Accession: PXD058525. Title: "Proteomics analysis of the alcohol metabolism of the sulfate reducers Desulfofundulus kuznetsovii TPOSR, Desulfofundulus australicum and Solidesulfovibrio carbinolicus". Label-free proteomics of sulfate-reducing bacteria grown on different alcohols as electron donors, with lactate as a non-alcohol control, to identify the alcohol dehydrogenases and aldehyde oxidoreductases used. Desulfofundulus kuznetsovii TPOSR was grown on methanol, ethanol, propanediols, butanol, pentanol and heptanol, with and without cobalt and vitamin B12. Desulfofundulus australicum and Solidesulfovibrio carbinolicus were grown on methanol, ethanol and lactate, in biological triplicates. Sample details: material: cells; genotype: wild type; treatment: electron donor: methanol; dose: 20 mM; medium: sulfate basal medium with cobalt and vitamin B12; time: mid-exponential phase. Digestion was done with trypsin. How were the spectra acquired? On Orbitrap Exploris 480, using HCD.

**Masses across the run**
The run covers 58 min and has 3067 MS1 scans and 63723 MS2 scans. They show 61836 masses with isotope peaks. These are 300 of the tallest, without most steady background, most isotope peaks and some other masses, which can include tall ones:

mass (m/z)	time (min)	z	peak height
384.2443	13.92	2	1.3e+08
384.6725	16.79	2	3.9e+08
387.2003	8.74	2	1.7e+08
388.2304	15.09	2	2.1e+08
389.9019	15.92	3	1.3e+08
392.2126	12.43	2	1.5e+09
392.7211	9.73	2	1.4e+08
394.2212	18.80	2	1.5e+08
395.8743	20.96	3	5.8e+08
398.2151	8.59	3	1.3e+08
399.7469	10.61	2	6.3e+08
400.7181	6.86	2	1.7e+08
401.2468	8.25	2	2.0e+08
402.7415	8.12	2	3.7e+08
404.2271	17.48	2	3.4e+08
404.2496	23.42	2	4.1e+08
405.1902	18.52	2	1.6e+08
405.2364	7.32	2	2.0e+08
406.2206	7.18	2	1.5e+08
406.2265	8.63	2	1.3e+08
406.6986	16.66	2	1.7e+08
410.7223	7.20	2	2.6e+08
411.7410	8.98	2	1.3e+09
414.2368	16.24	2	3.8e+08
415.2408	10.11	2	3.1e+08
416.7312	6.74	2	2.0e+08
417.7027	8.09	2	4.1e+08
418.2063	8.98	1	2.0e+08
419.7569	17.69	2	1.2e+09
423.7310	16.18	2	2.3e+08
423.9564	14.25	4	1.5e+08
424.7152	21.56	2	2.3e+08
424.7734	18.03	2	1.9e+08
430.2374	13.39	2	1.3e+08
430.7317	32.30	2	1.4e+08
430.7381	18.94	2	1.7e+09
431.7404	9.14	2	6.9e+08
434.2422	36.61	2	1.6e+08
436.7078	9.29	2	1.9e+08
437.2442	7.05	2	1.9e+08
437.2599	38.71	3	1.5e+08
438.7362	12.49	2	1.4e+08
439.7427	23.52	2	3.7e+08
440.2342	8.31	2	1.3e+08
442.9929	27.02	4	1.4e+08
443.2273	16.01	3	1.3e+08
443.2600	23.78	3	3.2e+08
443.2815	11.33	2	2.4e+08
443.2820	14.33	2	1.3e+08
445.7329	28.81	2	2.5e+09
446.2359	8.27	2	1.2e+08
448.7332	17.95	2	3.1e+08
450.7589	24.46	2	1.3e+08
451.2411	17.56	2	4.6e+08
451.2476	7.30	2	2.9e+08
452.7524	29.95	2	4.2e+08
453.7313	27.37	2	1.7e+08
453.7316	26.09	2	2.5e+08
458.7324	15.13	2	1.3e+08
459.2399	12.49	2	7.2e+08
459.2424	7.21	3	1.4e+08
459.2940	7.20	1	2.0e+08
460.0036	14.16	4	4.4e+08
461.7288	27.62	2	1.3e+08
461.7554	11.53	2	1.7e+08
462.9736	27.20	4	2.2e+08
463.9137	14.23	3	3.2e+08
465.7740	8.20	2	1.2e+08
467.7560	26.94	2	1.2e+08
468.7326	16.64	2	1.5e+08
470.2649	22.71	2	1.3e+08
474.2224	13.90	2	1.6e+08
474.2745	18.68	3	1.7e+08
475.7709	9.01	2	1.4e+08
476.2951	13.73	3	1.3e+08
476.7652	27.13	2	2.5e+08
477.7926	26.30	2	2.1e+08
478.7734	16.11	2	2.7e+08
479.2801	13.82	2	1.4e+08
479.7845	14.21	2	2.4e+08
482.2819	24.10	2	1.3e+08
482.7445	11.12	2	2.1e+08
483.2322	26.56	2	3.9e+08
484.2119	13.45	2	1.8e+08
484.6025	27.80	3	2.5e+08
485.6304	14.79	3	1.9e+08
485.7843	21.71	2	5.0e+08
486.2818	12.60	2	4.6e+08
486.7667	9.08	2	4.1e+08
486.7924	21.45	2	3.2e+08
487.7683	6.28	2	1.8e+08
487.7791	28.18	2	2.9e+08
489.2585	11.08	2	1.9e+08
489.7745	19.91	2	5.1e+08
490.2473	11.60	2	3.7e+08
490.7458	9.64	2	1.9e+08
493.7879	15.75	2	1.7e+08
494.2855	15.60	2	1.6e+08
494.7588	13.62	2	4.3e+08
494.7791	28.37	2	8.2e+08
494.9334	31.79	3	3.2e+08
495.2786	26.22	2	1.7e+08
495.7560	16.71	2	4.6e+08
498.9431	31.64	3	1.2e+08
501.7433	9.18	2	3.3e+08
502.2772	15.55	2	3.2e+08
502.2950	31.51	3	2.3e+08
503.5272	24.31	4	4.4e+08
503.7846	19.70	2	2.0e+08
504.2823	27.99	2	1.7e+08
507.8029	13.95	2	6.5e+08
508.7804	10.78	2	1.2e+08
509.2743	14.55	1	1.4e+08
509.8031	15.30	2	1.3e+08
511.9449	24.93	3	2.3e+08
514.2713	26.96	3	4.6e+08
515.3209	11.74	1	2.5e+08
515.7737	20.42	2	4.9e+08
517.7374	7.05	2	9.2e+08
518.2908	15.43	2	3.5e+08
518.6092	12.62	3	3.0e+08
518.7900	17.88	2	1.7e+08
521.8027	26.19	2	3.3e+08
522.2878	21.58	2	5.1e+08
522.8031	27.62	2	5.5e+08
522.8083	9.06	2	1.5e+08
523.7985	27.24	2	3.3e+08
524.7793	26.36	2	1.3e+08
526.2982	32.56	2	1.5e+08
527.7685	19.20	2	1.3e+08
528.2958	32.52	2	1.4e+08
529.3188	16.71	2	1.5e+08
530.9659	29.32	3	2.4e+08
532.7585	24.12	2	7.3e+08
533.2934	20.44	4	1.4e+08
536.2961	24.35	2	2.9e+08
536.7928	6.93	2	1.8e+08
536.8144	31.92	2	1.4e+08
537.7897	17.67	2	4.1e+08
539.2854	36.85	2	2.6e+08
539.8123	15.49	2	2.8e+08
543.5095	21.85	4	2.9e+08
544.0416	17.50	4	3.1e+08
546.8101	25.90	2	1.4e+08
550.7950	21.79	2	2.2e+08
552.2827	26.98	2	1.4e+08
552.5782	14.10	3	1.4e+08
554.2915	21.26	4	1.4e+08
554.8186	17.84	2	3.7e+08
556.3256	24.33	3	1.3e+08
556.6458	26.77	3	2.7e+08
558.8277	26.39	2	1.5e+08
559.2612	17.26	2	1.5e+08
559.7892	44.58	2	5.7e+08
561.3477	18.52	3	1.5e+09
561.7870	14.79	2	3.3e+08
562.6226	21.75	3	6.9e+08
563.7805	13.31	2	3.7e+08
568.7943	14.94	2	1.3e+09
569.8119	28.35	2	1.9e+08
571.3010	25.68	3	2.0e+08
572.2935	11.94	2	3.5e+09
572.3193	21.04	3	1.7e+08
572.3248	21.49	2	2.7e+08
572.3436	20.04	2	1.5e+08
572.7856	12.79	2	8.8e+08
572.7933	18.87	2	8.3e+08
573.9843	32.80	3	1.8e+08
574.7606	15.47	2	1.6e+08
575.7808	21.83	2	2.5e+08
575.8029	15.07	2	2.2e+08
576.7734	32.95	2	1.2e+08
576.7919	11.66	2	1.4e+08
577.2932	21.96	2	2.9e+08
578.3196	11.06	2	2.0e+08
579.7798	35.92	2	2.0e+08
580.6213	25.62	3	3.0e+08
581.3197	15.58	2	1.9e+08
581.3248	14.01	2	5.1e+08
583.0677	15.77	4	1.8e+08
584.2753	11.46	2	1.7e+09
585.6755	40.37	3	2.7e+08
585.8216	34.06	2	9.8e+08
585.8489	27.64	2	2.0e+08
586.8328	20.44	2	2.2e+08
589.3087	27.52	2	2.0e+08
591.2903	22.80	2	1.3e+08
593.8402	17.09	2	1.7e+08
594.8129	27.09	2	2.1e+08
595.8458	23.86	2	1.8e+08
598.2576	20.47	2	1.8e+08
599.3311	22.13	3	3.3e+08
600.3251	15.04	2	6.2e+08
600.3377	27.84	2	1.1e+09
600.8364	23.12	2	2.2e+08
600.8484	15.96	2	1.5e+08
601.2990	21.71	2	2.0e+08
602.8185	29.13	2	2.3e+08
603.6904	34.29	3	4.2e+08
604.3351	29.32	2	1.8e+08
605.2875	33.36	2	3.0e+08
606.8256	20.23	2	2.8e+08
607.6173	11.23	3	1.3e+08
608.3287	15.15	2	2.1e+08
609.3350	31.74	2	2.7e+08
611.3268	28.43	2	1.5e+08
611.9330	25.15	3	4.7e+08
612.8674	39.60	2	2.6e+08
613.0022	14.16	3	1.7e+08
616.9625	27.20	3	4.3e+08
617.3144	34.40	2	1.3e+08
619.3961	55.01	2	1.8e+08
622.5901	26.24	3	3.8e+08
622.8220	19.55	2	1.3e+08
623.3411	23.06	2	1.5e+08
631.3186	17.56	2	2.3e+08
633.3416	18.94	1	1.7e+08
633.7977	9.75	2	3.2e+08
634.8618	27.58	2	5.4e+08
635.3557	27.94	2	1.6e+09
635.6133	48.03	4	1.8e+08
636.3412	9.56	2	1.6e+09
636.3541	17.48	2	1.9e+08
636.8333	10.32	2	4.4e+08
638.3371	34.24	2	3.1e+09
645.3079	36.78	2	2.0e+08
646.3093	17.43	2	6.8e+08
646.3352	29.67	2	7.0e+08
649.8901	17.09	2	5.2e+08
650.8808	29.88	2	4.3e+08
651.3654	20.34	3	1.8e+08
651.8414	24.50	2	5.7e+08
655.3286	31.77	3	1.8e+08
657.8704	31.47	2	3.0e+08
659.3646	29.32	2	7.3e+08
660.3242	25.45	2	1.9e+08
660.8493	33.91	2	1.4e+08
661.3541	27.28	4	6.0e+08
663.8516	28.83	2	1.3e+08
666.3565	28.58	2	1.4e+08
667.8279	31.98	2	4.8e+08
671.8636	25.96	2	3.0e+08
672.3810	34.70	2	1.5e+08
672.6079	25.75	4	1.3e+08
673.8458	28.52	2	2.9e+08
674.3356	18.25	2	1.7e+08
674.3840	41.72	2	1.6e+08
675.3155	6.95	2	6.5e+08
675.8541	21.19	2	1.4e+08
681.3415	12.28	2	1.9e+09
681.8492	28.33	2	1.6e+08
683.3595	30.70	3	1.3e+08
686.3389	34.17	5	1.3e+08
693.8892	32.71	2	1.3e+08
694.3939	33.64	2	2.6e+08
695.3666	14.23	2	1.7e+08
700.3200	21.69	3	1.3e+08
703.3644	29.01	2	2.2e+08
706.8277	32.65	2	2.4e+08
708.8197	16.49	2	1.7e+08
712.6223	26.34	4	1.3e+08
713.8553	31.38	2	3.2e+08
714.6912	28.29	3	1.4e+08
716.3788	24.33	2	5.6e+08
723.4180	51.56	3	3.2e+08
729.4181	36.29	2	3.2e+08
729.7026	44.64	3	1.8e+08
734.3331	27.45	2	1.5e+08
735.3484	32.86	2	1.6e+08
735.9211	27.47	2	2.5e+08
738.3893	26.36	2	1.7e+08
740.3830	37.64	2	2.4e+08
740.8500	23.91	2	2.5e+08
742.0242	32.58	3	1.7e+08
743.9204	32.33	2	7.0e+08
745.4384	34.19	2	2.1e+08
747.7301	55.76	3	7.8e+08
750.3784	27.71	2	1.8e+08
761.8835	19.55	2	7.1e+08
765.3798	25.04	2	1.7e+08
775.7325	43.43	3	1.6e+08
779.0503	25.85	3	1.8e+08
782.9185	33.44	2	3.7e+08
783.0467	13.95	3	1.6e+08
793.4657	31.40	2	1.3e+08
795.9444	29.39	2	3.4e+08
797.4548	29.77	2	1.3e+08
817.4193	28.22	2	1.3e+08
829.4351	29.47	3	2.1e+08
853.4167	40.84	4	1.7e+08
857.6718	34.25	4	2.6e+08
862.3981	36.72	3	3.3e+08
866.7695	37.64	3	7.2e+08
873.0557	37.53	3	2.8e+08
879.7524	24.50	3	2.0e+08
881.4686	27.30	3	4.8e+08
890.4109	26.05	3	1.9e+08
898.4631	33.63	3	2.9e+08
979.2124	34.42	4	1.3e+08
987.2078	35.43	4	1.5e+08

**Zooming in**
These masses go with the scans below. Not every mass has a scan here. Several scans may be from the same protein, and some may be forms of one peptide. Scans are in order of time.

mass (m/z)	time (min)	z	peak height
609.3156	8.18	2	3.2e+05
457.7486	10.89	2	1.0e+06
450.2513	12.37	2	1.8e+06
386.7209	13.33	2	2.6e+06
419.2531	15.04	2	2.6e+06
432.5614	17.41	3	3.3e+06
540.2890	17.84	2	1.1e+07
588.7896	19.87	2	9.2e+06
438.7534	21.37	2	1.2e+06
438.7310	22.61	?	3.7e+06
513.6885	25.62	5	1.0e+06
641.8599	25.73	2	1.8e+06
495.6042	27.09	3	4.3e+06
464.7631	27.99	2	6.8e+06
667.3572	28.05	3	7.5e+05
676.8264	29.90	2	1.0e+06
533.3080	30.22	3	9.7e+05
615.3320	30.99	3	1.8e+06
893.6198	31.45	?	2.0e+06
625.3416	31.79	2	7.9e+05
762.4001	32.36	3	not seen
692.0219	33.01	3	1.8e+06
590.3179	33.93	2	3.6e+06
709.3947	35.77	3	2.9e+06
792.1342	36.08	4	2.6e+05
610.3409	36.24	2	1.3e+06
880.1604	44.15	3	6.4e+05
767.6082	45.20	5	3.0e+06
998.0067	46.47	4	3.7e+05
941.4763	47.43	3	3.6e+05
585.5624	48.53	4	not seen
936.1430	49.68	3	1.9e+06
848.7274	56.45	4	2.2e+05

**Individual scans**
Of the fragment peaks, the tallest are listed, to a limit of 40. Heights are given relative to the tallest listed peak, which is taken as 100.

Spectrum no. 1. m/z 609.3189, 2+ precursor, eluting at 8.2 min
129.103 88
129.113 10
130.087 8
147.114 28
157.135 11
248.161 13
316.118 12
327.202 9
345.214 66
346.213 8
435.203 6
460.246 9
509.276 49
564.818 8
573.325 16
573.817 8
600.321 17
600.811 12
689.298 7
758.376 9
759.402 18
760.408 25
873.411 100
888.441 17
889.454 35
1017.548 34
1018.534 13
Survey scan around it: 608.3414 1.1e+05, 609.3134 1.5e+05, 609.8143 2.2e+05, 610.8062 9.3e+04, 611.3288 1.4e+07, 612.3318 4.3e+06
Assigned peaks:
y1 +K 147.11
y2 +T 248.16
y3 +P 345.21
y4 +D 460.25
y6 +ND 689.30
b7 758.38
b8 +D 873.41
y1-H2O 129.10
y1-NH3 130.09
y3-H2O 327.20
a2 157.14
Imm-R 129.11
Shortlist: {"ALSTRNDDPTK": "probable"}

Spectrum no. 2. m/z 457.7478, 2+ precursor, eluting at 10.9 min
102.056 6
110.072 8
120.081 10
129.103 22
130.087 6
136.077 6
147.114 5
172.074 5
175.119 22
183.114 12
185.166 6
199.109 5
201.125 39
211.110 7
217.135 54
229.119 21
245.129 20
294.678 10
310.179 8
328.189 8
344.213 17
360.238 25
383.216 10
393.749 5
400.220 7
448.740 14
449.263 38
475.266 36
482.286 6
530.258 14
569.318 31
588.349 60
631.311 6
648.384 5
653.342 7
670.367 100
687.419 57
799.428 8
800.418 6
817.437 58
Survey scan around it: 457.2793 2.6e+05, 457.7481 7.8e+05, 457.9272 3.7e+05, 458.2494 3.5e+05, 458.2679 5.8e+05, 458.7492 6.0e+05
Assigned peaks:
y1 +R 175.12
y3 +HA 383.22
y4 +V 482.29
y5 +S 569.32
y6 +T 670.37
y7 +F 817.44
b2 +PF 245.13
y6-NH3 653.34
y7-H2O 799.43
y7-H2O(2+) 400.22
a2 217.14
precursor-H2O(2+) 448.74
Imm-H 110.07
Imm-F 120.08
Shortlist: {"PFTSVHAR": "confident"}

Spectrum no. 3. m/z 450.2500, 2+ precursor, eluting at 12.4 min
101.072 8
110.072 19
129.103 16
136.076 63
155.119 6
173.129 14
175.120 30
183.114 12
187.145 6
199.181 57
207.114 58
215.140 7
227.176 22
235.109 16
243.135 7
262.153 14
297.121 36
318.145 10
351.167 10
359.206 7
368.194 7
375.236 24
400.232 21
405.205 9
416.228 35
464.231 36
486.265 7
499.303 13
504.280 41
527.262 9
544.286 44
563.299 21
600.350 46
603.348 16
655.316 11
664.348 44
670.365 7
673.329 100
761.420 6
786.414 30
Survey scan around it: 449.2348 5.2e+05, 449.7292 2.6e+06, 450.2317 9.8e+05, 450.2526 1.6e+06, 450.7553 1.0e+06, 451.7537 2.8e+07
Assigned peaks:
y1 +R 175.12
y2 +S 262.15
y3 +P 359.21
y4 +G 416.23
y5 +Q 544.29
y6 +E 673.33
y7 +L 786.41
b2 +LL 227.18
y5-NH3 527.26
y6-H2O 655.32
a2 199.18
Imm-Q 101.07
Shortlist: {"LLEQGPSR": "probable"}

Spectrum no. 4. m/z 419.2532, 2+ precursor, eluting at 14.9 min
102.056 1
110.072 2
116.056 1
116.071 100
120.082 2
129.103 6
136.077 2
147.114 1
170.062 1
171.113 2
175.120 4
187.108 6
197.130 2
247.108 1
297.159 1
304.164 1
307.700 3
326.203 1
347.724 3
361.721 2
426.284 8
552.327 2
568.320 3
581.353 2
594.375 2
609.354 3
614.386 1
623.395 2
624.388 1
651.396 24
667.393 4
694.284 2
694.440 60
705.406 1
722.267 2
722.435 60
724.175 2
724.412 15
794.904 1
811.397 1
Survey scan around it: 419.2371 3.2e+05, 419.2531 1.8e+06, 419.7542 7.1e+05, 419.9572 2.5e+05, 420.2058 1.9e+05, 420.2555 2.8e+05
Assigned peaks:
y1 +P 116.07
y2 +A 187.11
y6 568.32
y7 +V 667.39
y8 +G 724.41
b2 +LG 171.11
b4 +VR 426.28
b6 +PA 594.38
b7 +G 651.40
b7(2+) 326.20
b8 +A 722.44
b8(2+) 361.72
y4-H2O 297.16
b8-NH3 705.41
a8 694.44
Shortlist: {"LGVRPAGAP": "confident"}

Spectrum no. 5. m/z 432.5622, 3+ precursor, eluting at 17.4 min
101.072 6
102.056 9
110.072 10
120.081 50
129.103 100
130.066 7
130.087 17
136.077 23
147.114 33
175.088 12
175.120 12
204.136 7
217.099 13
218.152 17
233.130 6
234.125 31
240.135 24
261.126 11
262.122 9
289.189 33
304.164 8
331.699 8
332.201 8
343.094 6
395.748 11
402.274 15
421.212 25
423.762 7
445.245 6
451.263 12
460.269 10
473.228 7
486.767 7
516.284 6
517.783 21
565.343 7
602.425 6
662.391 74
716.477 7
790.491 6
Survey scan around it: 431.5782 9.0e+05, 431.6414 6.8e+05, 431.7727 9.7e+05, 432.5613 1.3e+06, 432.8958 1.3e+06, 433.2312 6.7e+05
Assigned peaks:
y1 +K 147.11
y2 +A 218.15
y3 +A 289.19
y4 +I 402.27
y5 +Y 565.34
y6 +P 662.39
y6(2+) 331.70
y7 +K 790.49
y7(2+) 395.75
y8(2+) +E 460.27
y9(2+) +D 517.78
b2 +NF 262.12
y1-H2O 129.10
y1-NH3 130.09
y8-H2O(2+) 451.26
a2 234.13
internal-PY-CO 233.13
internal-PY 261.13
internal-PYIA 445.25
internal-PYIAA 516.28
Imm-E 102.06
Imm-F 120.08
Imm-Y 136.08
Shortlist: {"NFDEKPYIAAK": "confident"}

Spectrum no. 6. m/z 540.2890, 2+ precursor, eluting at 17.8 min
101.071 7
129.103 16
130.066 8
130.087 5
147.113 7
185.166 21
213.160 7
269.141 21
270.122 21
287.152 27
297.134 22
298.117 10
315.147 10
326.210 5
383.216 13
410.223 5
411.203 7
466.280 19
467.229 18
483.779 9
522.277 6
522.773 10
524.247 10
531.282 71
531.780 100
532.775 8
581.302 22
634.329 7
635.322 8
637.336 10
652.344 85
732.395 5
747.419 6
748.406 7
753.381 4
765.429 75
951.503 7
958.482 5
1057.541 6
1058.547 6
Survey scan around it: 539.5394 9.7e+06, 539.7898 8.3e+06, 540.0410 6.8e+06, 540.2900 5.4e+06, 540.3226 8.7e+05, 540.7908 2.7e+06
Assigned peaks:
y1 +K 147.11
y3 +RY 466.28
y4 +D 581.30
y5 +A 652.34
y6 +I 765.43
y6(2+) 383.22
y7 +W 951.50
b2 +QW 315.15
b7(2+) 467.23
y1-H2O 129.10
y1-NH3 130.09
y5-H2O 634.33
y5-NH3 635.32
y6-H2O 747.42
y6-NH3 748.41
b2-H2O 297.13
b2-NH3 298.12
b3-H2O 410.22
b3-NH3 411.20
b6-NH3 753.38
a1 101.07
a2 287.15
precursor-H2O(2+) 531.28
precursor-NH3(2+) 531.78
Shortlist: {"QWIADRYK": "confident"}

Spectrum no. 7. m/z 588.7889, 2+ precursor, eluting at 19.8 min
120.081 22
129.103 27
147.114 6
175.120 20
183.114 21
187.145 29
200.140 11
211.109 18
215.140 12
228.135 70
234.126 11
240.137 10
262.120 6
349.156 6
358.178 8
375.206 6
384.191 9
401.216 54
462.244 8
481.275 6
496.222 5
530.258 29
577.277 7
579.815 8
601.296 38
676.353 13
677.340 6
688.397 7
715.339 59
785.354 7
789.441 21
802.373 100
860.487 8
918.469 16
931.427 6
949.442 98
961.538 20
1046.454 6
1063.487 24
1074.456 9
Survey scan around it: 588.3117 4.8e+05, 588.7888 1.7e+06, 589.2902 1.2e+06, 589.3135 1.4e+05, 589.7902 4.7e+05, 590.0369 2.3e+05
Assigned peaks:
y1 +R 175.12
y3 +PE 401.22
y4 +E 530.26
y5 +A 601.30
y6 +N 715.34
y6(2+) 358.18
y7 +S 802.37
y8 +F 949.44
y9 +N 1063.49
b2 +LN 228.14
b3 +F 375.21
y3-NH3 384.19
y7-NH3 785.35
y8-H2O 931.43
y9-NH3 1046.45
b2-NH3 211.11
a2 200.14
internal-NF-CO 234.13
internal-NF 262.12
Imm-F 120.08
Shortlist: {"LNFSNAEPER": "confident"}

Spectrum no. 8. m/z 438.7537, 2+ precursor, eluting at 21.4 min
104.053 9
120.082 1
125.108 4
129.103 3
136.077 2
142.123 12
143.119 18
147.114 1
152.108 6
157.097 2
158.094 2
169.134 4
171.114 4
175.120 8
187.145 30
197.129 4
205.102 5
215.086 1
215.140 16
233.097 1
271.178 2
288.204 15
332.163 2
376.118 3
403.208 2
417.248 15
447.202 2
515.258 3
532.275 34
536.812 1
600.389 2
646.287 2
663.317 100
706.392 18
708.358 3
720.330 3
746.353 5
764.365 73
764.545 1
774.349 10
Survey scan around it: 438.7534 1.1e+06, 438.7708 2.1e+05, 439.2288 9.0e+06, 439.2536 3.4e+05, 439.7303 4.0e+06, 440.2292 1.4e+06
Assigned peaks: none made
Shortlist: unknown

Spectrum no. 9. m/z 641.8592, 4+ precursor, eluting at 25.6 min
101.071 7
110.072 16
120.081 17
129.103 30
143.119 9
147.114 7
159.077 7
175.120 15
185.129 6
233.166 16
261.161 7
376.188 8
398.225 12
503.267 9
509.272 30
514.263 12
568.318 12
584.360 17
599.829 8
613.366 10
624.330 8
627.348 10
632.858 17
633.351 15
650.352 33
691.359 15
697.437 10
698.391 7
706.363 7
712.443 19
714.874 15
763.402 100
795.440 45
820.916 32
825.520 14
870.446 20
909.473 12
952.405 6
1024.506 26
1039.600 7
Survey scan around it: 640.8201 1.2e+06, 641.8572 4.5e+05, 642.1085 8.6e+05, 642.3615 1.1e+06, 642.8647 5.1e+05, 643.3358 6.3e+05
Assigned peaks:
y1 +R 175.12
y11(2+) 599.83
y12(2+) +T 650.35
y13(2+) +E 714.87
y14(2+) +P 763.40
y14(3+) 509.27
y15(2+) +D 820.92
y16(2+) +V 870.45
b7 712.44
b8 +I 825.52
b12(2+) 633.35
y13-NH3(2+) 706.36
internal-TG 159.08
internal-AI 185.13
Imm-Q 101.07
Imm-H 110.07
Imm-F 120.08
Shortlist: {"LKQGLTAIVDPETGARPFTSVHAR": "probable"}

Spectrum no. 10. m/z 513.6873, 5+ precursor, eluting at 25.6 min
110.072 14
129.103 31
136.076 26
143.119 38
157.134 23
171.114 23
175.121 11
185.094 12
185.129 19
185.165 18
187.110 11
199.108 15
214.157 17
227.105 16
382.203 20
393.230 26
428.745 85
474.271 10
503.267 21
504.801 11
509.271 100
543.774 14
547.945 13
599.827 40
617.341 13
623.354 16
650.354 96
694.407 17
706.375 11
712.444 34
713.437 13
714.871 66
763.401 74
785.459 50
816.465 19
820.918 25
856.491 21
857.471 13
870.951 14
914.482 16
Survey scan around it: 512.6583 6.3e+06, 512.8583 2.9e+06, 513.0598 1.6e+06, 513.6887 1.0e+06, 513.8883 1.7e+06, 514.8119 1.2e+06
The same neutral mass as scan 9, in a different charge state and at about the same time. Shared peaks include that scan's b7, y1, y11(2+), y12(2+), y13(2+), y14(2+), y14(3+) and y15(2+).
Assigned peaks:
y1 +R 175.12
y8 914.48
y11(2+) +GAR 599.83
y12(2+) +T 650.35
y13(2+) +E 714.87
y14(2+) +P 763.40
y14(3+) 509.27
y15(2+) +D 820.92
b7 712.44
internal-GL-CO 143.12
internal-AI-CO 157.13
internal-GL 171.11
internal-AI 185.13
internal-SV 187.11
internal-PE-CO 199.11
internal-PE 227.11
Imm-H 110.07
Shortlist: {"LKQGLTAIVDPETGARPFTSVHAR": "probable"}

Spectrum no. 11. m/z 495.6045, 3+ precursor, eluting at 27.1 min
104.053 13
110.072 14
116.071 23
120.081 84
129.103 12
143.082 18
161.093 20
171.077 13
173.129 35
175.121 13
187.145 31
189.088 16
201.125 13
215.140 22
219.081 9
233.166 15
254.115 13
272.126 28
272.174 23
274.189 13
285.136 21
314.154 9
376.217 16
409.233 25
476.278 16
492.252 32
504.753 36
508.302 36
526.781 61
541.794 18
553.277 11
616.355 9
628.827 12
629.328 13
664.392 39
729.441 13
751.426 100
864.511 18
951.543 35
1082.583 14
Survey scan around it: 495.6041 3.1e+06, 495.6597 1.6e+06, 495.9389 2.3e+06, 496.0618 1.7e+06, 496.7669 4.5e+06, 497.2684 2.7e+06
Assigned peaks:
y1 +R 175.12
y2 +P 272.17
y3 +H 409.23
y4 +V 508.30
y6 +GV 664.39
y7 +S 751.43
y7(2+) 376.22
y8 +I 864.51
y9 +S 951.54
y9(2+) 476.28
y10 +M 1082.58
y10(2+) 541.79
b2 +ST 189.09
b2-H2O 171.08
b3-H2O 272.13
a2 161.09
internal-SI-CO 173.13
internal-TL-CO 187.15
internal-SI 201.13
internal-TL 215.14
internal-MS 219.08
Imm-M 104.05
Imm-H 110.07
Shortlist: {"STTLMSISGVVHPR": "confident"}

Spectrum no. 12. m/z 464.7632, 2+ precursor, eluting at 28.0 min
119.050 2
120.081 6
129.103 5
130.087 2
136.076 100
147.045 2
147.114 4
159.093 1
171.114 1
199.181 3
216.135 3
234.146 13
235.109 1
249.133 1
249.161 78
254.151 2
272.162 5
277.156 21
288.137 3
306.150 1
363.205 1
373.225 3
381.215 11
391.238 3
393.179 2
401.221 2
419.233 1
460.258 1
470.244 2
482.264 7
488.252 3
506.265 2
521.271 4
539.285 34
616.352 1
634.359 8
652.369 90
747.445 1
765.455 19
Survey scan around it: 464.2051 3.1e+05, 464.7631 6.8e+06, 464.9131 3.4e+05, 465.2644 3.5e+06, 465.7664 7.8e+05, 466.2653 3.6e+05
Assigned peaks:
y1 +K 147.11
y2 +S 234.15
y3 +F 381.22
y4 +T 482.26
y5 +G 539.29
y6 +L 652.37
y7 +L 765.46
b2 +YL 277.16
y1-H2O 129.10
y1-NH3 130.09
y2-H2O 216.14
y3-H2O 363.21
y5-H2O 521.27
y6-H2O 634.36
y7-H2O 747.45
a2 249.16
internal-LG 171.11
internal-FS 235.11
internal-LGT-H2O 254.15
internal-LGT 272.16
internal-GTFS 393.18
internal-LGTF 419.23
Imm-F 120.08
Imm-Y 136.08
Shortlist: {"YLLGTFSK": "confident"}

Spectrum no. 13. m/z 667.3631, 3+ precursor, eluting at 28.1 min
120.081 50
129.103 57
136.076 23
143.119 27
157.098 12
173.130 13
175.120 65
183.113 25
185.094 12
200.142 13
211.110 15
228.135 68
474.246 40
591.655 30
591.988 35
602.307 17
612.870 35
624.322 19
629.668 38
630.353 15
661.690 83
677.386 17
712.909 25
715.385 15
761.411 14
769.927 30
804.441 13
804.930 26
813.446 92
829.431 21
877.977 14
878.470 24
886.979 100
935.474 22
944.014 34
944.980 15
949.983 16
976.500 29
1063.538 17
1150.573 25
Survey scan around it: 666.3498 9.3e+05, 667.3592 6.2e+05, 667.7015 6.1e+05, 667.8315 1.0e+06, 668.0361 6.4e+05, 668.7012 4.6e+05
Against scan 7, the neutral mass is about 823.50 Da heavier. Shared peaks include scan 7's b2 and y1. Moved by the same mass, divided by the ion's charge: that scan's y6(2+) to 769.93 (y13(2+) here).
Assigned peaks:
y1 +R 175.12
y10(2+) 612.87
y11(2+) +E 677.39
y12(2+) +A 712.91
y13(2+) +N 769.93
y14(2+) +S 813.45
y15(2+) +F 886.98
y15(3+) 591.66
y16(2+) +N 944.01
y16(3+) 629.67
b2 +LN 228.14
y13-NH3(2+) 761.41
y14-H2O(2+) 804.44
y14-NH3(2+) 804.93
y15-H2O(2+) 877.98
y15-NH3(2+) 878.47
y16-NH3(2+) 935.47
b2-NH3 211.11
a2 200.14
precursor-NH3(3+) 661.69
Imm-F 120.08
y15(3+)+i 591.99
Shortlist: {"LNFSNAEPERIVEGIRR": "confident"}

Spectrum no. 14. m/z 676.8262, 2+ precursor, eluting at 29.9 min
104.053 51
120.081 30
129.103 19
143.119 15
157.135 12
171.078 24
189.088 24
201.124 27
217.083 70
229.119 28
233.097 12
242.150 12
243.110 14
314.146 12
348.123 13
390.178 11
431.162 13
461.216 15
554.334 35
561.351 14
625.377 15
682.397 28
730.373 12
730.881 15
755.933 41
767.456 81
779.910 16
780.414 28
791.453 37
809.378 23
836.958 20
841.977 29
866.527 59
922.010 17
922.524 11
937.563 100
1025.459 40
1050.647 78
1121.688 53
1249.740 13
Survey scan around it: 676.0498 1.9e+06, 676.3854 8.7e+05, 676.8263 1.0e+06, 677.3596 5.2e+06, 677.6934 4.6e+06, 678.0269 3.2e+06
Assigned peaks:
y7 809.38
y9 +SE 1025.46
b2 +DL 229.12
a2 201.12
Shortlist: {"DLVSEGYDDALR": "probable"}
Probable second peptide in the scan: TDMTAFNQALAVGRPPNVK (3+, m/z 677.36): b2 217.08, b3 348.12, y7 767.46, y8 866.53, y9 937.56, y10 1050.65, y12 1249.74

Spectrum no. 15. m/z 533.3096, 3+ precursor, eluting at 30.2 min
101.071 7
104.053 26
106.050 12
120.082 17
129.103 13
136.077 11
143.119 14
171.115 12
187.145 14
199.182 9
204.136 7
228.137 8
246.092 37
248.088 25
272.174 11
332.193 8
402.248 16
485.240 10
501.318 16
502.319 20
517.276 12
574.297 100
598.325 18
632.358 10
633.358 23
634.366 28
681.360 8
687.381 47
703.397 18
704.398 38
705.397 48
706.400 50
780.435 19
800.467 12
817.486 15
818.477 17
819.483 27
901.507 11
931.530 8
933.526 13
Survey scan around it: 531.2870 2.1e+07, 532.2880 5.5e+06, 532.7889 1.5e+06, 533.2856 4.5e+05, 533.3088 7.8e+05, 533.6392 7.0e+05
Assigned peaks:
y2 +GK 204.14
y4 +GA 332.19
y6 +AN 517.28
y7 +G 574.30
y8 +I 687.38
y9 +L 800.47
y10 +T 901.51
b2 +VA 171.12
b5 +QGE 485.24
b6 +I 598.33
y1-H2O 129.10
y15-H2O(2+) 705.40
b8-H2O 780.44
a2 143.12
Imm-Q 101.07
Shortlist: {"VAQGEIVTLIGANGAGK": "probable"}

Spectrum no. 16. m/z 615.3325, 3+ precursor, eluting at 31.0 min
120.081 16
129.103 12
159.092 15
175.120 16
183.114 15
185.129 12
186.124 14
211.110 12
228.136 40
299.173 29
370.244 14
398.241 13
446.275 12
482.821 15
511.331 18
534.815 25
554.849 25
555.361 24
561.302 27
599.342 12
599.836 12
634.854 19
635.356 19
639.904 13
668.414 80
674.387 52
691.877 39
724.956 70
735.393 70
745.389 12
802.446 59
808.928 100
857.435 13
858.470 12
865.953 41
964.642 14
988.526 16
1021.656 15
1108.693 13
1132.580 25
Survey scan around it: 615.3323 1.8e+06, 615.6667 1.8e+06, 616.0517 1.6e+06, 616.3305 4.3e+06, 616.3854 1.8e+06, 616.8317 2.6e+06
Relative to scan 13, the neutral mass is about 156.09 Da lighter. Recurring here: scan 13's b2 and y1. Shifted by that mass, divided by the ion's charge: scan 13's y10(2+) to 534.82 (y9(2+) here), y11(2+) to 599.34 (y10(2+) here), y12(2+) to 634.85 (y11(2+) here), y13(2+) to 691.88 (y12(2+) here), y14(2+) to 735.39 (y13(2+) here).
Assigned peaks:
y1 +R 175.12
y9(2+) 534.82
y10(2+) +E 599.34
y11(2+) +A 634.85
y12(2+) +N 691.88
y13(2+) +S 735.39
y14(2+) +F 808.93
y15(2+) +N 865.95
b2 +LN 228.14
y6-H2O 668.41
y15-NH3(2+) 857.44
b2-NH3 211.11
Imm-F 120.08
y11(2+)+i 635.36
Shortlist: {"LNFSNAEPERIVEGIR": "confident"}
Probable second peptide in the scan: LANVIGGLSGPAIKPVALR (3+, m/z 616.05): b2 185.13, b3 299.17, b4 398.24, y5 555.36, y9 964.64, y10 1021.66, y11 1108.69

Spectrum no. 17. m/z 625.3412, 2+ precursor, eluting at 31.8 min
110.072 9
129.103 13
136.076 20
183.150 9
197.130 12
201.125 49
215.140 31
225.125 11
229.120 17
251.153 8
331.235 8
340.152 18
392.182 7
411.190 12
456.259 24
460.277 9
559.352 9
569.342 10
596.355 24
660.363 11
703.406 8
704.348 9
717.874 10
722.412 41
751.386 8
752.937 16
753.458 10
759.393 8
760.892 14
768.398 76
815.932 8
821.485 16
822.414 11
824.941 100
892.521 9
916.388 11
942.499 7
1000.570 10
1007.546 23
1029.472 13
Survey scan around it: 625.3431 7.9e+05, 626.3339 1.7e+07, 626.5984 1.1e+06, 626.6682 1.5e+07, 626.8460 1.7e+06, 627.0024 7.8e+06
Assigned peaks:
y3 +LAK 331.24
y4 +E 460.28
y5 +V 559.35
y6 +Y 722.41
y7 +V 821.49
y8 +A 892.52
y9 +D 1007.55
y1-H2O 129.10
y2-NH3 201.13
b2-H2O 225.13
b3-H2O 340.15
b4-H2O 411.19
a2 215.14
internal-YVE 392.18
Imm-Y 136.08
Shortlist: {"ELDAVYVELAK": "confident"}
Probable second peptide in the scan: DSLGHDGAYIYILPPSR (3+, m/z 625.32): y4 456.26, y5 569.34, b9 916.39, b10 1029.47

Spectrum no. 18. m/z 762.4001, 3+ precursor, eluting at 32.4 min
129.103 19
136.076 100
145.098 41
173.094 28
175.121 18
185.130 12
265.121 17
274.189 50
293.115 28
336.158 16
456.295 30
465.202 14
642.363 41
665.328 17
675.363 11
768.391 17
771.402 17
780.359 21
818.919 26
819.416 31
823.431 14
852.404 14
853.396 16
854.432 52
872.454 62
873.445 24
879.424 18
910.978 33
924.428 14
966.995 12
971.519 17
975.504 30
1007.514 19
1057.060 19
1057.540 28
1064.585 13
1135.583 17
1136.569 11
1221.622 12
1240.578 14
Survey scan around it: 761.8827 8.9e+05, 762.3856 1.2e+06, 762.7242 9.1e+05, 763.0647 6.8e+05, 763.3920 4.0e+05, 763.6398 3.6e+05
Assigned peaks:
y1 +R 175.12
y4 +PAL 456.30
y6 +GE 642.36
y7 +E 771.40
y8 +T 872.45
y9 +V 971.52
y11 +YS 1221.62
b9 823.43
b11 +LQ 1064.59
y8-H2O 854.43
Imm-Y 136.08
Shortlist: {"VLAENGPAALQYSVTEGEPALR": "probable"}
Probable second peptide in the scan: TAYELATGETLQKVDFEDVR (3+, m/z 762.38): b2 173.09, y2 274.19, b3 336.16, b4 465.20, y5 665.33, y6 780.36, y7 879.42, y9 1135.58

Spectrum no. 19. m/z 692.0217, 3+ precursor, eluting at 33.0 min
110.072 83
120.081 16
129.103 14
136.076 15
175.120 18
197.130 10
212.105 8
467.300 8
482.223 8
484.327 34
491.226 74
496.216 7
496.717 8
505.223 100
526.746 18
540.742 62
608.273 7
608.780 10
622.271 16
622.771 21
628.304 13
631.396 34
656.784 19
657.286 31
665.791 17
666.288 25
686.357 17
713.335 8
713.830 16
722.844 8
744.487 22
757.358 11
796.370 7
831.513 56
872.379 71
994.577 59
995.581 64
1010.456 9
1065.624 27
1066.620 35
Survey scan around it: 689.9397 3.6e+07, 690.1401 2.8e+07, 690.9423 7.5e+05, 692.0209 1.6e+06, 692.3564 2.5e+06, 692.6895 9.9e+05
Assigned peaks:
y1 +R 175.12
y4 +PVL 484.33
y5 +F 631.40
y6 +L 744.49
y7 +S 831.51
y8 +Y 994.58
y9 +A 1065.62
b6 628.30
b7 +E 757.36
b8 +D 872.38
b9(2+) +H 505.22
b10(2+) +A 540.74
b11(2+) +Y 622.27
b12(2+) +S 665.79
y4-NH3 467.30
b9-H2O(2+) 496.22
b12-H2O(2+) 656.78
internal-PV 197.13
Imm-H 110.07
Imm-F 120.08
Imm-Y 136.08
b9-H2O(2+)+i 496.72
b11(2+)+i 622.77
b12(2+)+i 666.29
y8+i 995.58
y9+i 1066.62
Shortlist: {"AGIRDDEDHAYSLFPVLR": "confident"}

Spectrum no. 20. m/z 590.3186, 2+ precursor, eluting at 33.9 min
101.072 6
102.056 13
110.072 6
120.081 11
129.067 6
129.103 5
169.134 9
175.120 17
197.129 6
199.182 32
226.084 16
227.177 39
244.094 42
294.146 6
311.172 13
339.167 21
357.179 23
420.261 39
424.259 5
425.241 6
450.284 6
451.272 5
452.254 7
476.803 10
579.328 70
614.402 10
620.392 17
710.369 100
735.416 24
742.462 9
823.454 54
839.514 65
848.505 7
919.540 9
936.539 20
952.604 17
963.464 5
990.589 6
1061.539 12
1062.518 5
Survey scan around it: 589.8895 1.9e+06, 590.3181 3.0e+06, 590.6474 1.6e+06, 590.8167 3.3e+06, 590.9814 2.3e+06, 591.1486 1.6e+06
Assigned peaks:
y1 +R 175.12
y3 +YL 451.27
y5 +GA 579.33
y6 +M 710.37
y7 +L 823.45
y8 +L 936.54
b2 +EN 244.09
b3 +L 357.18
b2-H2O 226.08
b3-H2O 339.17
b4-H2O 452.25
a1 102.06
internal-GA-CO 101.07
internal-GA 129.07
Shortlist: {"ENLLMGAYLR": "confident"}
Probable second peptide in the scan: LILPQVQVLR (2+, m/z 589.89): b2 227.18, y5 614.40, y6 742.46, y7 839.51, y8 952.60

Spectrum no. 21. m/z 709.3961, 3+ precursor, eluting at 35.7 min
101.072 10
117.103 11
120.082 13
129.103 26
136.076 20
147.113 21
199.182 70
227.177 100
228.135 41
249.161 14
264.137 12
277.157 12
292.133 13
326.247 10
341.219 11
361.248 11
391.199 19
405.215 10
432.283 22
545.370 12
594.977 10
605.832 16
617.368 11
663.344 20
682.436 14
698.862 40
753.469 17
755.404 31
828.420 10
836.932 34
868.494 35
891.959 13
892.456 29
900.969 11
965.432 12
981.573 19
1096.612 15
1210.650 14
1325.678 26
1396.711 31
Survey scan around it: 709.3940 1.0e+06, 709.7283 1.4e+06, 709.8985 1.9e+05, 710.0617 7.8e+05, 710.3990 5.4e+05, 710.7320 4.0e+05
Assigned peaks:
y1 +K 147.11
y3 +TI 361.25
y4 +A 432.28
y5 +I 545.37
y6 +H 682.44
y7 +A 753.47
y8 +D 868.49
y9 +L 981.57
y10 +D 1096.61
y11 +N 1210.65
y11(2+) 605.83
y12 +D 1325.68
y12(2+) 663.34
y13 +A 1396.71
y13(2+) 698.86
y14(2+) +L 755.40
y15(2+) +Y 836.93
y16(2+) +Q 900.97
b2 +IL 227.18
b3 +V 326.25
b5 +QY 617.37
y1-H2O 129.10
y15-NH3(2+) 828.42
y16-H2O(2+) 891.96
y16-NH3(2+) 892.46
a2 199.18
internal-VQ 228.14
internal-YL-CO 249.16
internal-QY-CO 264.14
internal-YL 277.16
internal-QY 292.13
internal-LVQ 341.22
internal-VQY 391.20
internal-QYL 405.22
Imm-Q 101.07
Imm-Y 136.08
Shortlist: {"ILVQYLADNDLDAHIATIK": "confident"}

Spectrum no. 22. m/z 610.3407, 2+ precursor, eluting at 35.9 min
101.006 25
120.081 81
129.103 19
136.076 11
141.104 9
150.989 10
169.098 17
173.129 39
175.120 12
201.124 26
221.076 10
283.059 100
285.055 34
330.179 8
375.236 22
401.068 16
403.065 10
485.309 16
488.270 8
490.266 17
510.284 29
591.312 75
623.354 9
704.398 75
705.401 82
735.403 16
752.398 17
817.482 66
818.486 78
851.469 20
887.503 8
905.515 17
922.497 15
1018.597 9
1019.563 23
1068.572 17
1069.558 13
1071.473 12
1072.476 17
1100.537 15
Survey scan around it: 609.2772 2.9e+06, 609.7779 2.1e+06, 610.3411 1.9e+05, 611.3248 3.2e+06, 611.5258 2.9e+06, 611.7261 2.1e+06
Assigned peaks:
y1 +R 175.12
y3 +LS 375.24
y5 +TF 623.35
y6 +E 752.40
y7 +V 851.47
y8 +A 922.50
y9 +P 1019.56
y9(2+) 510.28
b2 +SL 201.12
a2 173.13
Imm-F 120.08
Shortlist: {"SLPAVETFLSR": "confident"}
Probable second peptide in the scan: SLLGLSYPALGK (2+, m/z 609.86): y5 485.31, y7 735.40, y9 905.52, y10 1018.60

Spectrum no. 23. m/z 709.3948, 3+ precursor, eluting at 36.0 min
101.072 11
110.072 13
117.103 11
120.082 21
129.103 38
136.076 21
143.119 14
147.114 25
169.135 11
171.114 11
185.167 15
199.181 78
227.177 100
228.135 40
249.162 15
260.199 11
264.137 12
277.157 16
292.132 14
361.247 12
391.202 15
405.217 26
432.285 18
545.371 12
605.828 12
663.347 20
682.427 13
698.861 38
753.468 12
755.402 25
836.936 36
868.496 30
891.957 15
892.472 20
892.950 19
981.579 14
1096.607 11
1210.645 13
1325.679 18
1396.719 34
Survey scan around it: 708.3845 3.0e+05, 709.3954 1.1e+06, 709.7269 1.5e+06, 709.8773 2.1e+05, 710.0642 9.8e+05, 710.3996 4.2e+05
Same precursor as scan 21 and at about the same time. The peaks in common include that scan's y11, y11(2+), y12, y12(2+), y13, y13(2+), y14(2+) and y15(2+).
Assigned peaks:
y1 +K 147.11
y2 +I 260.20
y3 +T 361.25
y4 +A 432.29
y5 +I 545.37
y6 +H 682.43
y7 +A 753.47
y8 +D 868.50
y9 +L 981.58
y10 +D 1096.61
y11 +N 1210.65
y11(2+) 605.83
y12 +D 1325.68
y12(2+) 663.35
y13 +A 1396.72
y13(2+) 698.86
y14(2+) +L 755.40
y15(2+) +Y 836.94
b2 +IL 227.18
y1-H2O 129.10
y16-H2O(2+) 891.96
a2 199.18
internal-VQ 228.14
internal-YL-CO 249.16
internal-QY-CO 264.14
internal-YL 277.16
internal-QY 292.13
internal-VQY 391.20
internal-QYL 405.22
Imm-Q 101.07
Imm-H 110.07
Imm-Y 136.08
Shortlist: {"ILVQYLADNDLDAHIATIK": "confident"}

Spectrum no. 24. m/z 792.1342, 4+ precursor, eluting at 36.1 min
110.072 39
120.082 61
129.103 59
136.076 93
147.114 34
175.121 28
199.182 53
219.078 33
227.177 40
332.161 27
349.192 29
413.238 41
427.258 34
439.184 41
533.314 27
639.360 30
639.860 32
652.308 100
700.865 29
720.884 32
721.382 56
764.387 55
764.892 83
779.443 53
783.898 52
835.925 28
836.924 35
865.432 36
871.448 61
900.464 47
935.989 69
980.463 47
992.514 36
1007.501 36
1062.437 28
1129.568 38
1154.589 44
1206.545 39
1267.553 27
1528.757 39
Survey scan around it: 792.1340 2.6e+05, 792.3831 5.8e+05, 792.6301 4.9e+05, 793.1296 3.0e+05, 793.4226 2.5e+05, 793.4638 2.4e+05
Assigned peaks:
y1 +K 147.11
y3 +AM 349.19
y5 +AL 533.31
y7 +GM 721.38
y9 +GS 865.43
y10 +D 980.46
y12 +PE 1206.55
y13(2+) +P 652.31
b2 +IL 227.18
b4 +AE 427.26
y1-H2O 129.10
a2 199.18
internal-PPED 439.18
Imm-H 110.07
Imm-F 120.08
Imm-Y 136.08
Shortlist: {"ILAEVAGFGASGDAYHMTAPPEDGSGMALAMK": "probable"}

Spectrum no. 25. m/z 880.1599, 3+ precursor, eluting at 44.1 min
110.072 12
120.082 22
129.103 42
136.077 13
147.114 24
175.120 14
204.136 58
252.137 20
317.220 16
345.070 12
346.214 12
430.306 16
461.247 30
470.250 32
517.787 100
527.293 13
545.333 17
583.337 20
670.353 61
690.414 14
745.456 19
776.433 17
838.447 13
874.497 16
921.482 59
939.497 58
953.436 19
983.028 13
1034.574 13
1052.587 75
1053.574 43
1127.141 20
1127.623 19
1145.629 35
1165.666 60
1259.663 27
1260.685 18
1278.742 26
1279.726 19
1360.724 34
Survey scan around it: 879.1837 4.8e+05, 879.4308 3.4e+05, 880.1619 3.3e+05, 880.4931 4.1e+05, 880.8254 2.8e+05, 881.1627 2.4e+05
Assigned peaks:
y1 +K 147.11
y2 +G 204.14
y3 +L 317.22
y4 +L 430.31
y5 +D 545.33
y7 +SL 745.46
y11 1145.63
y12 +N 1259.66
y13 +T 1360.72
b6 670.35
b8 +PA 838.45
b9 +T 939.50
b9(2+) 470.25
b10 +I 1052.59
b11 +L 1165.67
b11(2+) 583.34
b12 +I 1278.74
y1-H2O 129.10
y11-H2O 1127.62
b9-H2O 921.48
b9-H2O(2+) 461.25
b10-H2O 1034.57
b10-H2O(2+) 517.79
Shortlist: {"RGLDIDPATILITNGSQQSLDLLGK": "confident"}

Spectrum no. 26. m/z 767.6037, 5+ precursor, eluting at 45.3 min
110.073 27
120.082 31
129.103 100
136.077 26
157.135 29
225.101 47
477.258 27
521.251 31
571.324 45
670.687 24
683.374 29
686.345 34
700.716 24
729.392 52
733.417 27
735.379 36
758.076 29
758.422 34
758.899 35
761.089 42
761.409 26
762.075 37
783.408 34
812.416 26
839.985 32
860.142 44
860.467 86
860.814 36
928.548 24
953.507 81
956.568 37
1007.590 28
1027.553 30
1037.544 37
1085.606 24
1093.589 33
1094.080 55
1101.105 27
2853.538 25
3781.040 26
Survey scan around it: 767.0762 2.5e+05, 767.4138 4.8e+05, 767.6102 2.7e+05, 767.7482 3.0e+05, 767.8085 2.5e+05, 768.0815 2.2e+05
Assigned peaks: none made
Shortlist: not identified

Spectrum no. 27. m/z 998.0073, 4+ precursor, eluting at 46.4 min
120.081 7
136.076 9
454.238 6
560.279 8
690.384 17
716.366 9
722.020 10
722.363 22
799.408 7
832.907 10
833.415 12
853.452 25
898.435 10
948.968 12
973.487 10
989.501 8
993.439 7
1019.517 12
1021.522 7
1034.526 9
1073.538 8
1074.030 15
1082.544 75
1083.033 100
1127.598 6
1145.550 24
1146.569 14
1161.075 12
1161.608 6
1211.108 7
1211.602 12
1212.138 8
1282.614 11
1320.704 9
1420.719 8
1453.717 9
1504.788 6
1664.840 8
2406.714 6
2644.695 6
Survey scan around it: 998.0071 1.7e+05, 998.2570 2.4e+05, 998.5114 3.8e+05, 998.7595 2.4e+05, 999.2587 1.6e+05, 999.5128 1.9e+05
Assigned peaks:
y11 1145.55
y12 +H 1282.61
y16(2+) 832.91
y17(2+) +M 898.44
y18(2+) +T 948.97
y21(2+) +PGL 1082.54
y21(3+) 722.02
y24(2+) +TGV 1211.11
b6 690.38
b7 +Y 853.45
b23(2+) 1211.60
y21-H2O(2+) 1073.54
y21-NH3(2+) 1074.03
b5-NH3 560.28
b9-H2O 1019.52
Imm-F 120.08
Imm-Y 136.08
y16(2+)+i 833.42
Shortlist: {"KYDAVLYPSFLDGVTGVPGLTMPDGLHPTAAGVDEMVR": "probable"}

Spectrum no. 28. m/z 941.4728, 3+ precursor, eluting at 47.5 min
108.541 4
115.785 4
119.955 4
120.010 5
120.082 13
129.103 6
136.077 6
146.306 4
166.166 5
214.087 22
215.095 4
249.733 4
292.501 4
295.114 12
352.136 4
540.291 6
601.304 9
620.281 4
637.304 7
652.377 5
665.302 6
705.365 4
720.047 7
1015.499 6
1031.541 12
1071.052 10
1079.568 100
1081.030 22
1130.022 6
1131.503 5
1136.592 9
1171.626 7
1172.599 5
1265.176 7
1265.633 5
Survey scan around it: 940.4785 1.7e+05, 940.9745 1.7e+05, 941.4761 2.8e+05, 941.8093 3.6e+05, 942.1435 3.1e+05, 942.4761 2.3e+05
Assigned peaks:
y6 652.38
y19(2+) 1079.57
y21(2+) +AL 1171.63
b2 +FM(ox) 295.11
b3 +G 352.14
b6 +EAL 665.30
y1-H2O 129.10
y19-NH3(2+) 1071.05
b6-CH4SO 601.30
a6 637.30
Imm-F 120.08
Imm-Y 136.08
Shortlist: {"FM(ox)GEALPPVSAFMTQDRYLLGTFSK": "possible"}

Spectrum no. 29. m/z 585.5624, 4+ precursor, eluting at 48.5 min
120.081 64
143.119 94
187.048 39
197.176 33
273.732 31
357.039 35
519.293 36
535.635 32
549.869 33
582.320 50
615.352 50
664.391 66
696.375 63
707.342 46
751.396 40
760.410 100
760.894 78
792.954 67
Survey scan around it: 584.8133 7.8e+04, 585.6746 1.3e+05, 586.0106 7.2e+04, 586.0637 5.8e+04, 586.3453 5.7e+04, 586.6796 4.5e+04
Assigned peaks:
y10(2+) 582.32
y13(2+) +EQV 760.41
b7 707.34
y13-H2O(2+) 751.40
Shortlist: {"HAELGQAIEQVYERLDAALGR": "possible"}

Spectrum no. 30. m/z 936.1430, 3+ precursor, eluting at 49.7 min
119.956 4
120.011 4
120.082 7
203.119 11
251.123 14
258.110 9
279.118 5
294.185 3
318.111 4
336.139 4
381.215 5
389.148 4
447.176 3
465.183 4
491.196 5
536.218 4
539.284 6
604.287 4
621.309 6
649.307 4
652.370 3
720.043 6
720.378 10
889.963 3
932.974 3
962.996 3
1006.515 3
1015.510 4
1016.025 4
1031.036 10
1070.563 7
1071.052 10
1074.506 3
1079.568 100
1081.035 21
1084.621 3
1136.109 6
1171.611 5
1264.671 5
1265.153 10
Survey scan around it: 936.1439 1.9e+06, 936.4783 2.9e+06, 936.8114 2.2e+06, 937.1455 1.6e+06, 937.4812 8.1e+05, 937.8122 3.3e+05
Compared with scan 12, this peptide measures about 1877.90 Da heavier. Recurring here: scan 12's y3, y5 and y6.
Assigned peaks:
y3 +FSK 381.22
y5 +GT 539.28
y6 +L 652.37
y9 +RYL 1084.62
y16(2+) 932.97
y18(2+) +PV 1031.04
y19(2+) +P 1079.57
y20(2+) +L 1136.11
y21(2+) +A 1171.61
y23(2+) +GE 1264.67
b2 +FM 279.12
b3 +G 336.14
b4 +E 465.18
b5 +A 536.22
b6 +L 649.31
y19-H2O(2+) 1070.56
y19-NH3(2+) 1071.05
b4-H2O 447.18
a2 251.12
a6 621.31
internal-GEA 258.11
internal-PPV 294.19
internal-MGE 318.11
internal-MGEA 389.15
Imm-F 120.08
Shortlist: {"FMGEALPPVSAFMTQDRYLLGTFSK": "probable"}

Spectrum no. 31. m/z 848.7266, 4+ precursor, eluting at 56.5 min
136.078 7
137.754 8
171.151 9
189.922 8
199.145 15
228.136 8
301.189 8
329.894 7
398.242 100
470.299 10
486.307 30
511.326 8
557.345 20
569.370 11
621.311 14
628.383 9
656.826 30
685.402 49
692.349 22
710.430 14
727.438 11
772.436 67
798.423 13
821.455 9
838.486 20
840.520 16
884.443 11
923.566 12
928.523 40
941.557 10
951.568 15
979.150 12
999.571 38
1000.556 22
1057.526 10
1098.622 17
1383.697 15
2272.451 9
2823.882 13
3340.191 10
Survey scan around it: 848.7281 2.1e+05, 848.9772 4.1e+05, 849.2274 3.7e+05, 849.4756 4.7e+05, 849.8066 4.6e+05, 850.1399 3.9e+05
Assigned peaks:
y4 486.31
y5 +A 557.35
y6 +A 628.38
y7 +G 685.40
y8 +S 772.44
y10 +GV 928.52
y11 +A 999.57
y12 +V 1098.62
b2 +VV 199.15
b6 569.37
b8 +SA 727.44
b9 +I 840.52
b10 +T 941.56
b10-H2O 923.57
a2 171.15
internal-NL 228.14
Shortlist: {"VVVTGLSAITPIGNDLATSWANLVAGVSGAAPITR": "probable"}
Probable second peptide in the scan: VVNGQTGEVLEDAALVLQAQLPPGK (3+, m/z 849.47): y3 301.19, y4 398.24, y5 511.33, y8 838.49, y9 951.57

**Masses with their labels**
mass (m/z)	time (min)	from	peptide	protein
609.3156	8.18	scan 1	ALSTRNDDPTK	fabF
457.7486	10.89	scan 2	PFTSVHAR	Phosphodiesterase (A0A4P6HQW6)
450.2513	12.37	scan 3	LLEQGPSR	fabF
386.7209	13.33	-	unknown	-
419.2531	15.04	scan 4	LGVRPAGAP	Arylesterase (A0A4V0YRE6)
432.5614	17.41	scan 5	NFDEKPYIAAK	fabF
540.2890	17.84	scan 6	QWIADRYK	Aspartate aminotransferase (A0A4P6HHA9)
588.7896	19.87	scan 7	LNFSNAEPER	Aspartate aminotransferase (A0A4P6HHA9)
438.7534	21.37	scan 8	unknown	-
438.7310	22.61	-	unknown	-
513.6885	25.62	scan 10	LKQGLTAIVDPETGARPFTSVHAR	Phosphodiesterase (A0A4P6HQW6)
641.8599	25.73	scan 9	LKQGLTAIVDPETGARPFTSVHAR	Phosphodiesterase (A0A4P6HQW6)
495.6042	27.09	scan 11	STTLMSISGVVHPR	ABC transporter ATP-binding protein (A0A4P6I1L5)
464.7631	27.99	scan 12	YLLGTFSK	Aspartate aminotransferase (A0A4P6HHA9)
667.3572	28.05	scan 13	LNFSNAEPERIVEGIRR	Aspartate aminotransferase (A0A4P6HHA9)
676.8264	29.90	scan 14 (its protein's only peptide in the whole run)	DLVSEGYDDALR	DUF4910 domain-containing protein (A0A4P6HR34) (rests on one peptide)
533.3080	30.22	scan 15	VAQGEIVTLIGANGAGK	ABC transporter ATP-binding protein (A0A4P6I1L5)
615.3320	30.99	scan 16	LNFSNAEPERIVEGIR	Aspartate aminotransferase (A0A4P6HHA9)
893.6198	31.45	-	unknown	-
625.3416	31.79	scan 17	ELDAVYVELAK	Arylesterase (A0A4V0YRE6)
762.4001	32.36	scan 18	VLAENGPAALQYSVTEGEPALR	Aspartate aminotransferase (A0A4P6HHA9)
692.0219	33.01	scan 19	AGIRDDEDHAYSLFPVLR	ABC transporter ATP-binding protein (A0A4P6I1L5)
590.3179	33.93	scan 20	ENLLMGAYLR	ABC transporter ATP-binding protein (A0A4P6I1L5)
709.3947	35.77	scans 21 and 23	ILVQYLADNDLDAHIATIK	Aspartate aminotransferase (A0A4P6HHA9)
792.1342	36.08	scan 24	ILAEVAGFGASGDAYHMTAPPEDGSGMALAMK	fabF
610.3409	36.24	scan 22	SLPAVETFLSR	Arylesterase (A0A4V0YRE6)
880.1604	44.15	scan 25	RGLDIDPATILITNGSQQSLDLLGK	Aspartate aminotransferase (A0A4P6HHA9)
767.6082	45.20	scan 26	unknown	-
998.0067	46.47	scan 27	KYDAVLYPSFLDGVTGVPGLTMPDGLHPTAAGVDEMVR	Arylesterase (A0A4V0YRE6)
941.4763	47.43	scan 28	FM(ox)GEALPPVSAFMTQDRYLLGTFSK (uncertain)	Aspartate aminotransferase (A0A4P6HHA9), if the peptide is right
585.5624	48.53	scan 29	HAELGQAIEQVYERLDAALGR (uncertain)	Phosphodiesterase (A0A4P6HQW6), if the peptide is right
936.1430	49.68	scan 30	FMGEALPPVSAFMTQDRYLLGTFSK	Aspartate aminotransferase (A0A4P6HHA9)
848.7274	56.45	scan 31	VVVTGLSAITPIGNDLATSWANLVAGVSGAAPITR	fabF

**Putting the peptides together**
- Scans 1, 3, 5, 24 and 31: 5 peptides of 3-oxoacyl-[acyl-carrier-protein] synthase 2 (fabF, A0A4P6HHG3, Solidesulfovibrio carbinolicus). These scans cover residues 6-40, 56-66, 122-129, 208-218 and 254-285 of its 414 residues.
- Scans 2, 9 and 10: 2 peptides of Phosphodiesterase (C3Y92_18965, A0A4P6HQW6, Solidesulfovibrio carbinolicus). These scans cover residues 372-395 of its 542 residues. Scan 29 may belong here too.
- Scans 4, 17, 22 and 27: 4 peptides of Arylesterase (C3Y92_15190, A0A4V0YRE6, Solidesulfovibrio carbinolicus). These scans cover residues 128-176 and 178-197 of its 197 residues.
- Scans 6, 7, 12, 13, 16, 18, 21, 23, 25 and 30: 9 peptides of Aspartate aminotransferase (C3Y92_03610, A0A4P6HHA9, Solidesulfovibrio carbinolicus). These scans cover residues 53-82, 85-109, 210-234, 273-291 and 366-382 of its 402 residues. Scan 28 may belong here too.
- Scans 11, 15, 19 and 20: 4 peptides of ABC transporter ATP-binding protein (C3Y92_10780, A0A4P6I1L5, Solidesulfovibrio carbinolicus). These scans cover residues 24-54, 95-104 and 108-125 of its 235 residues.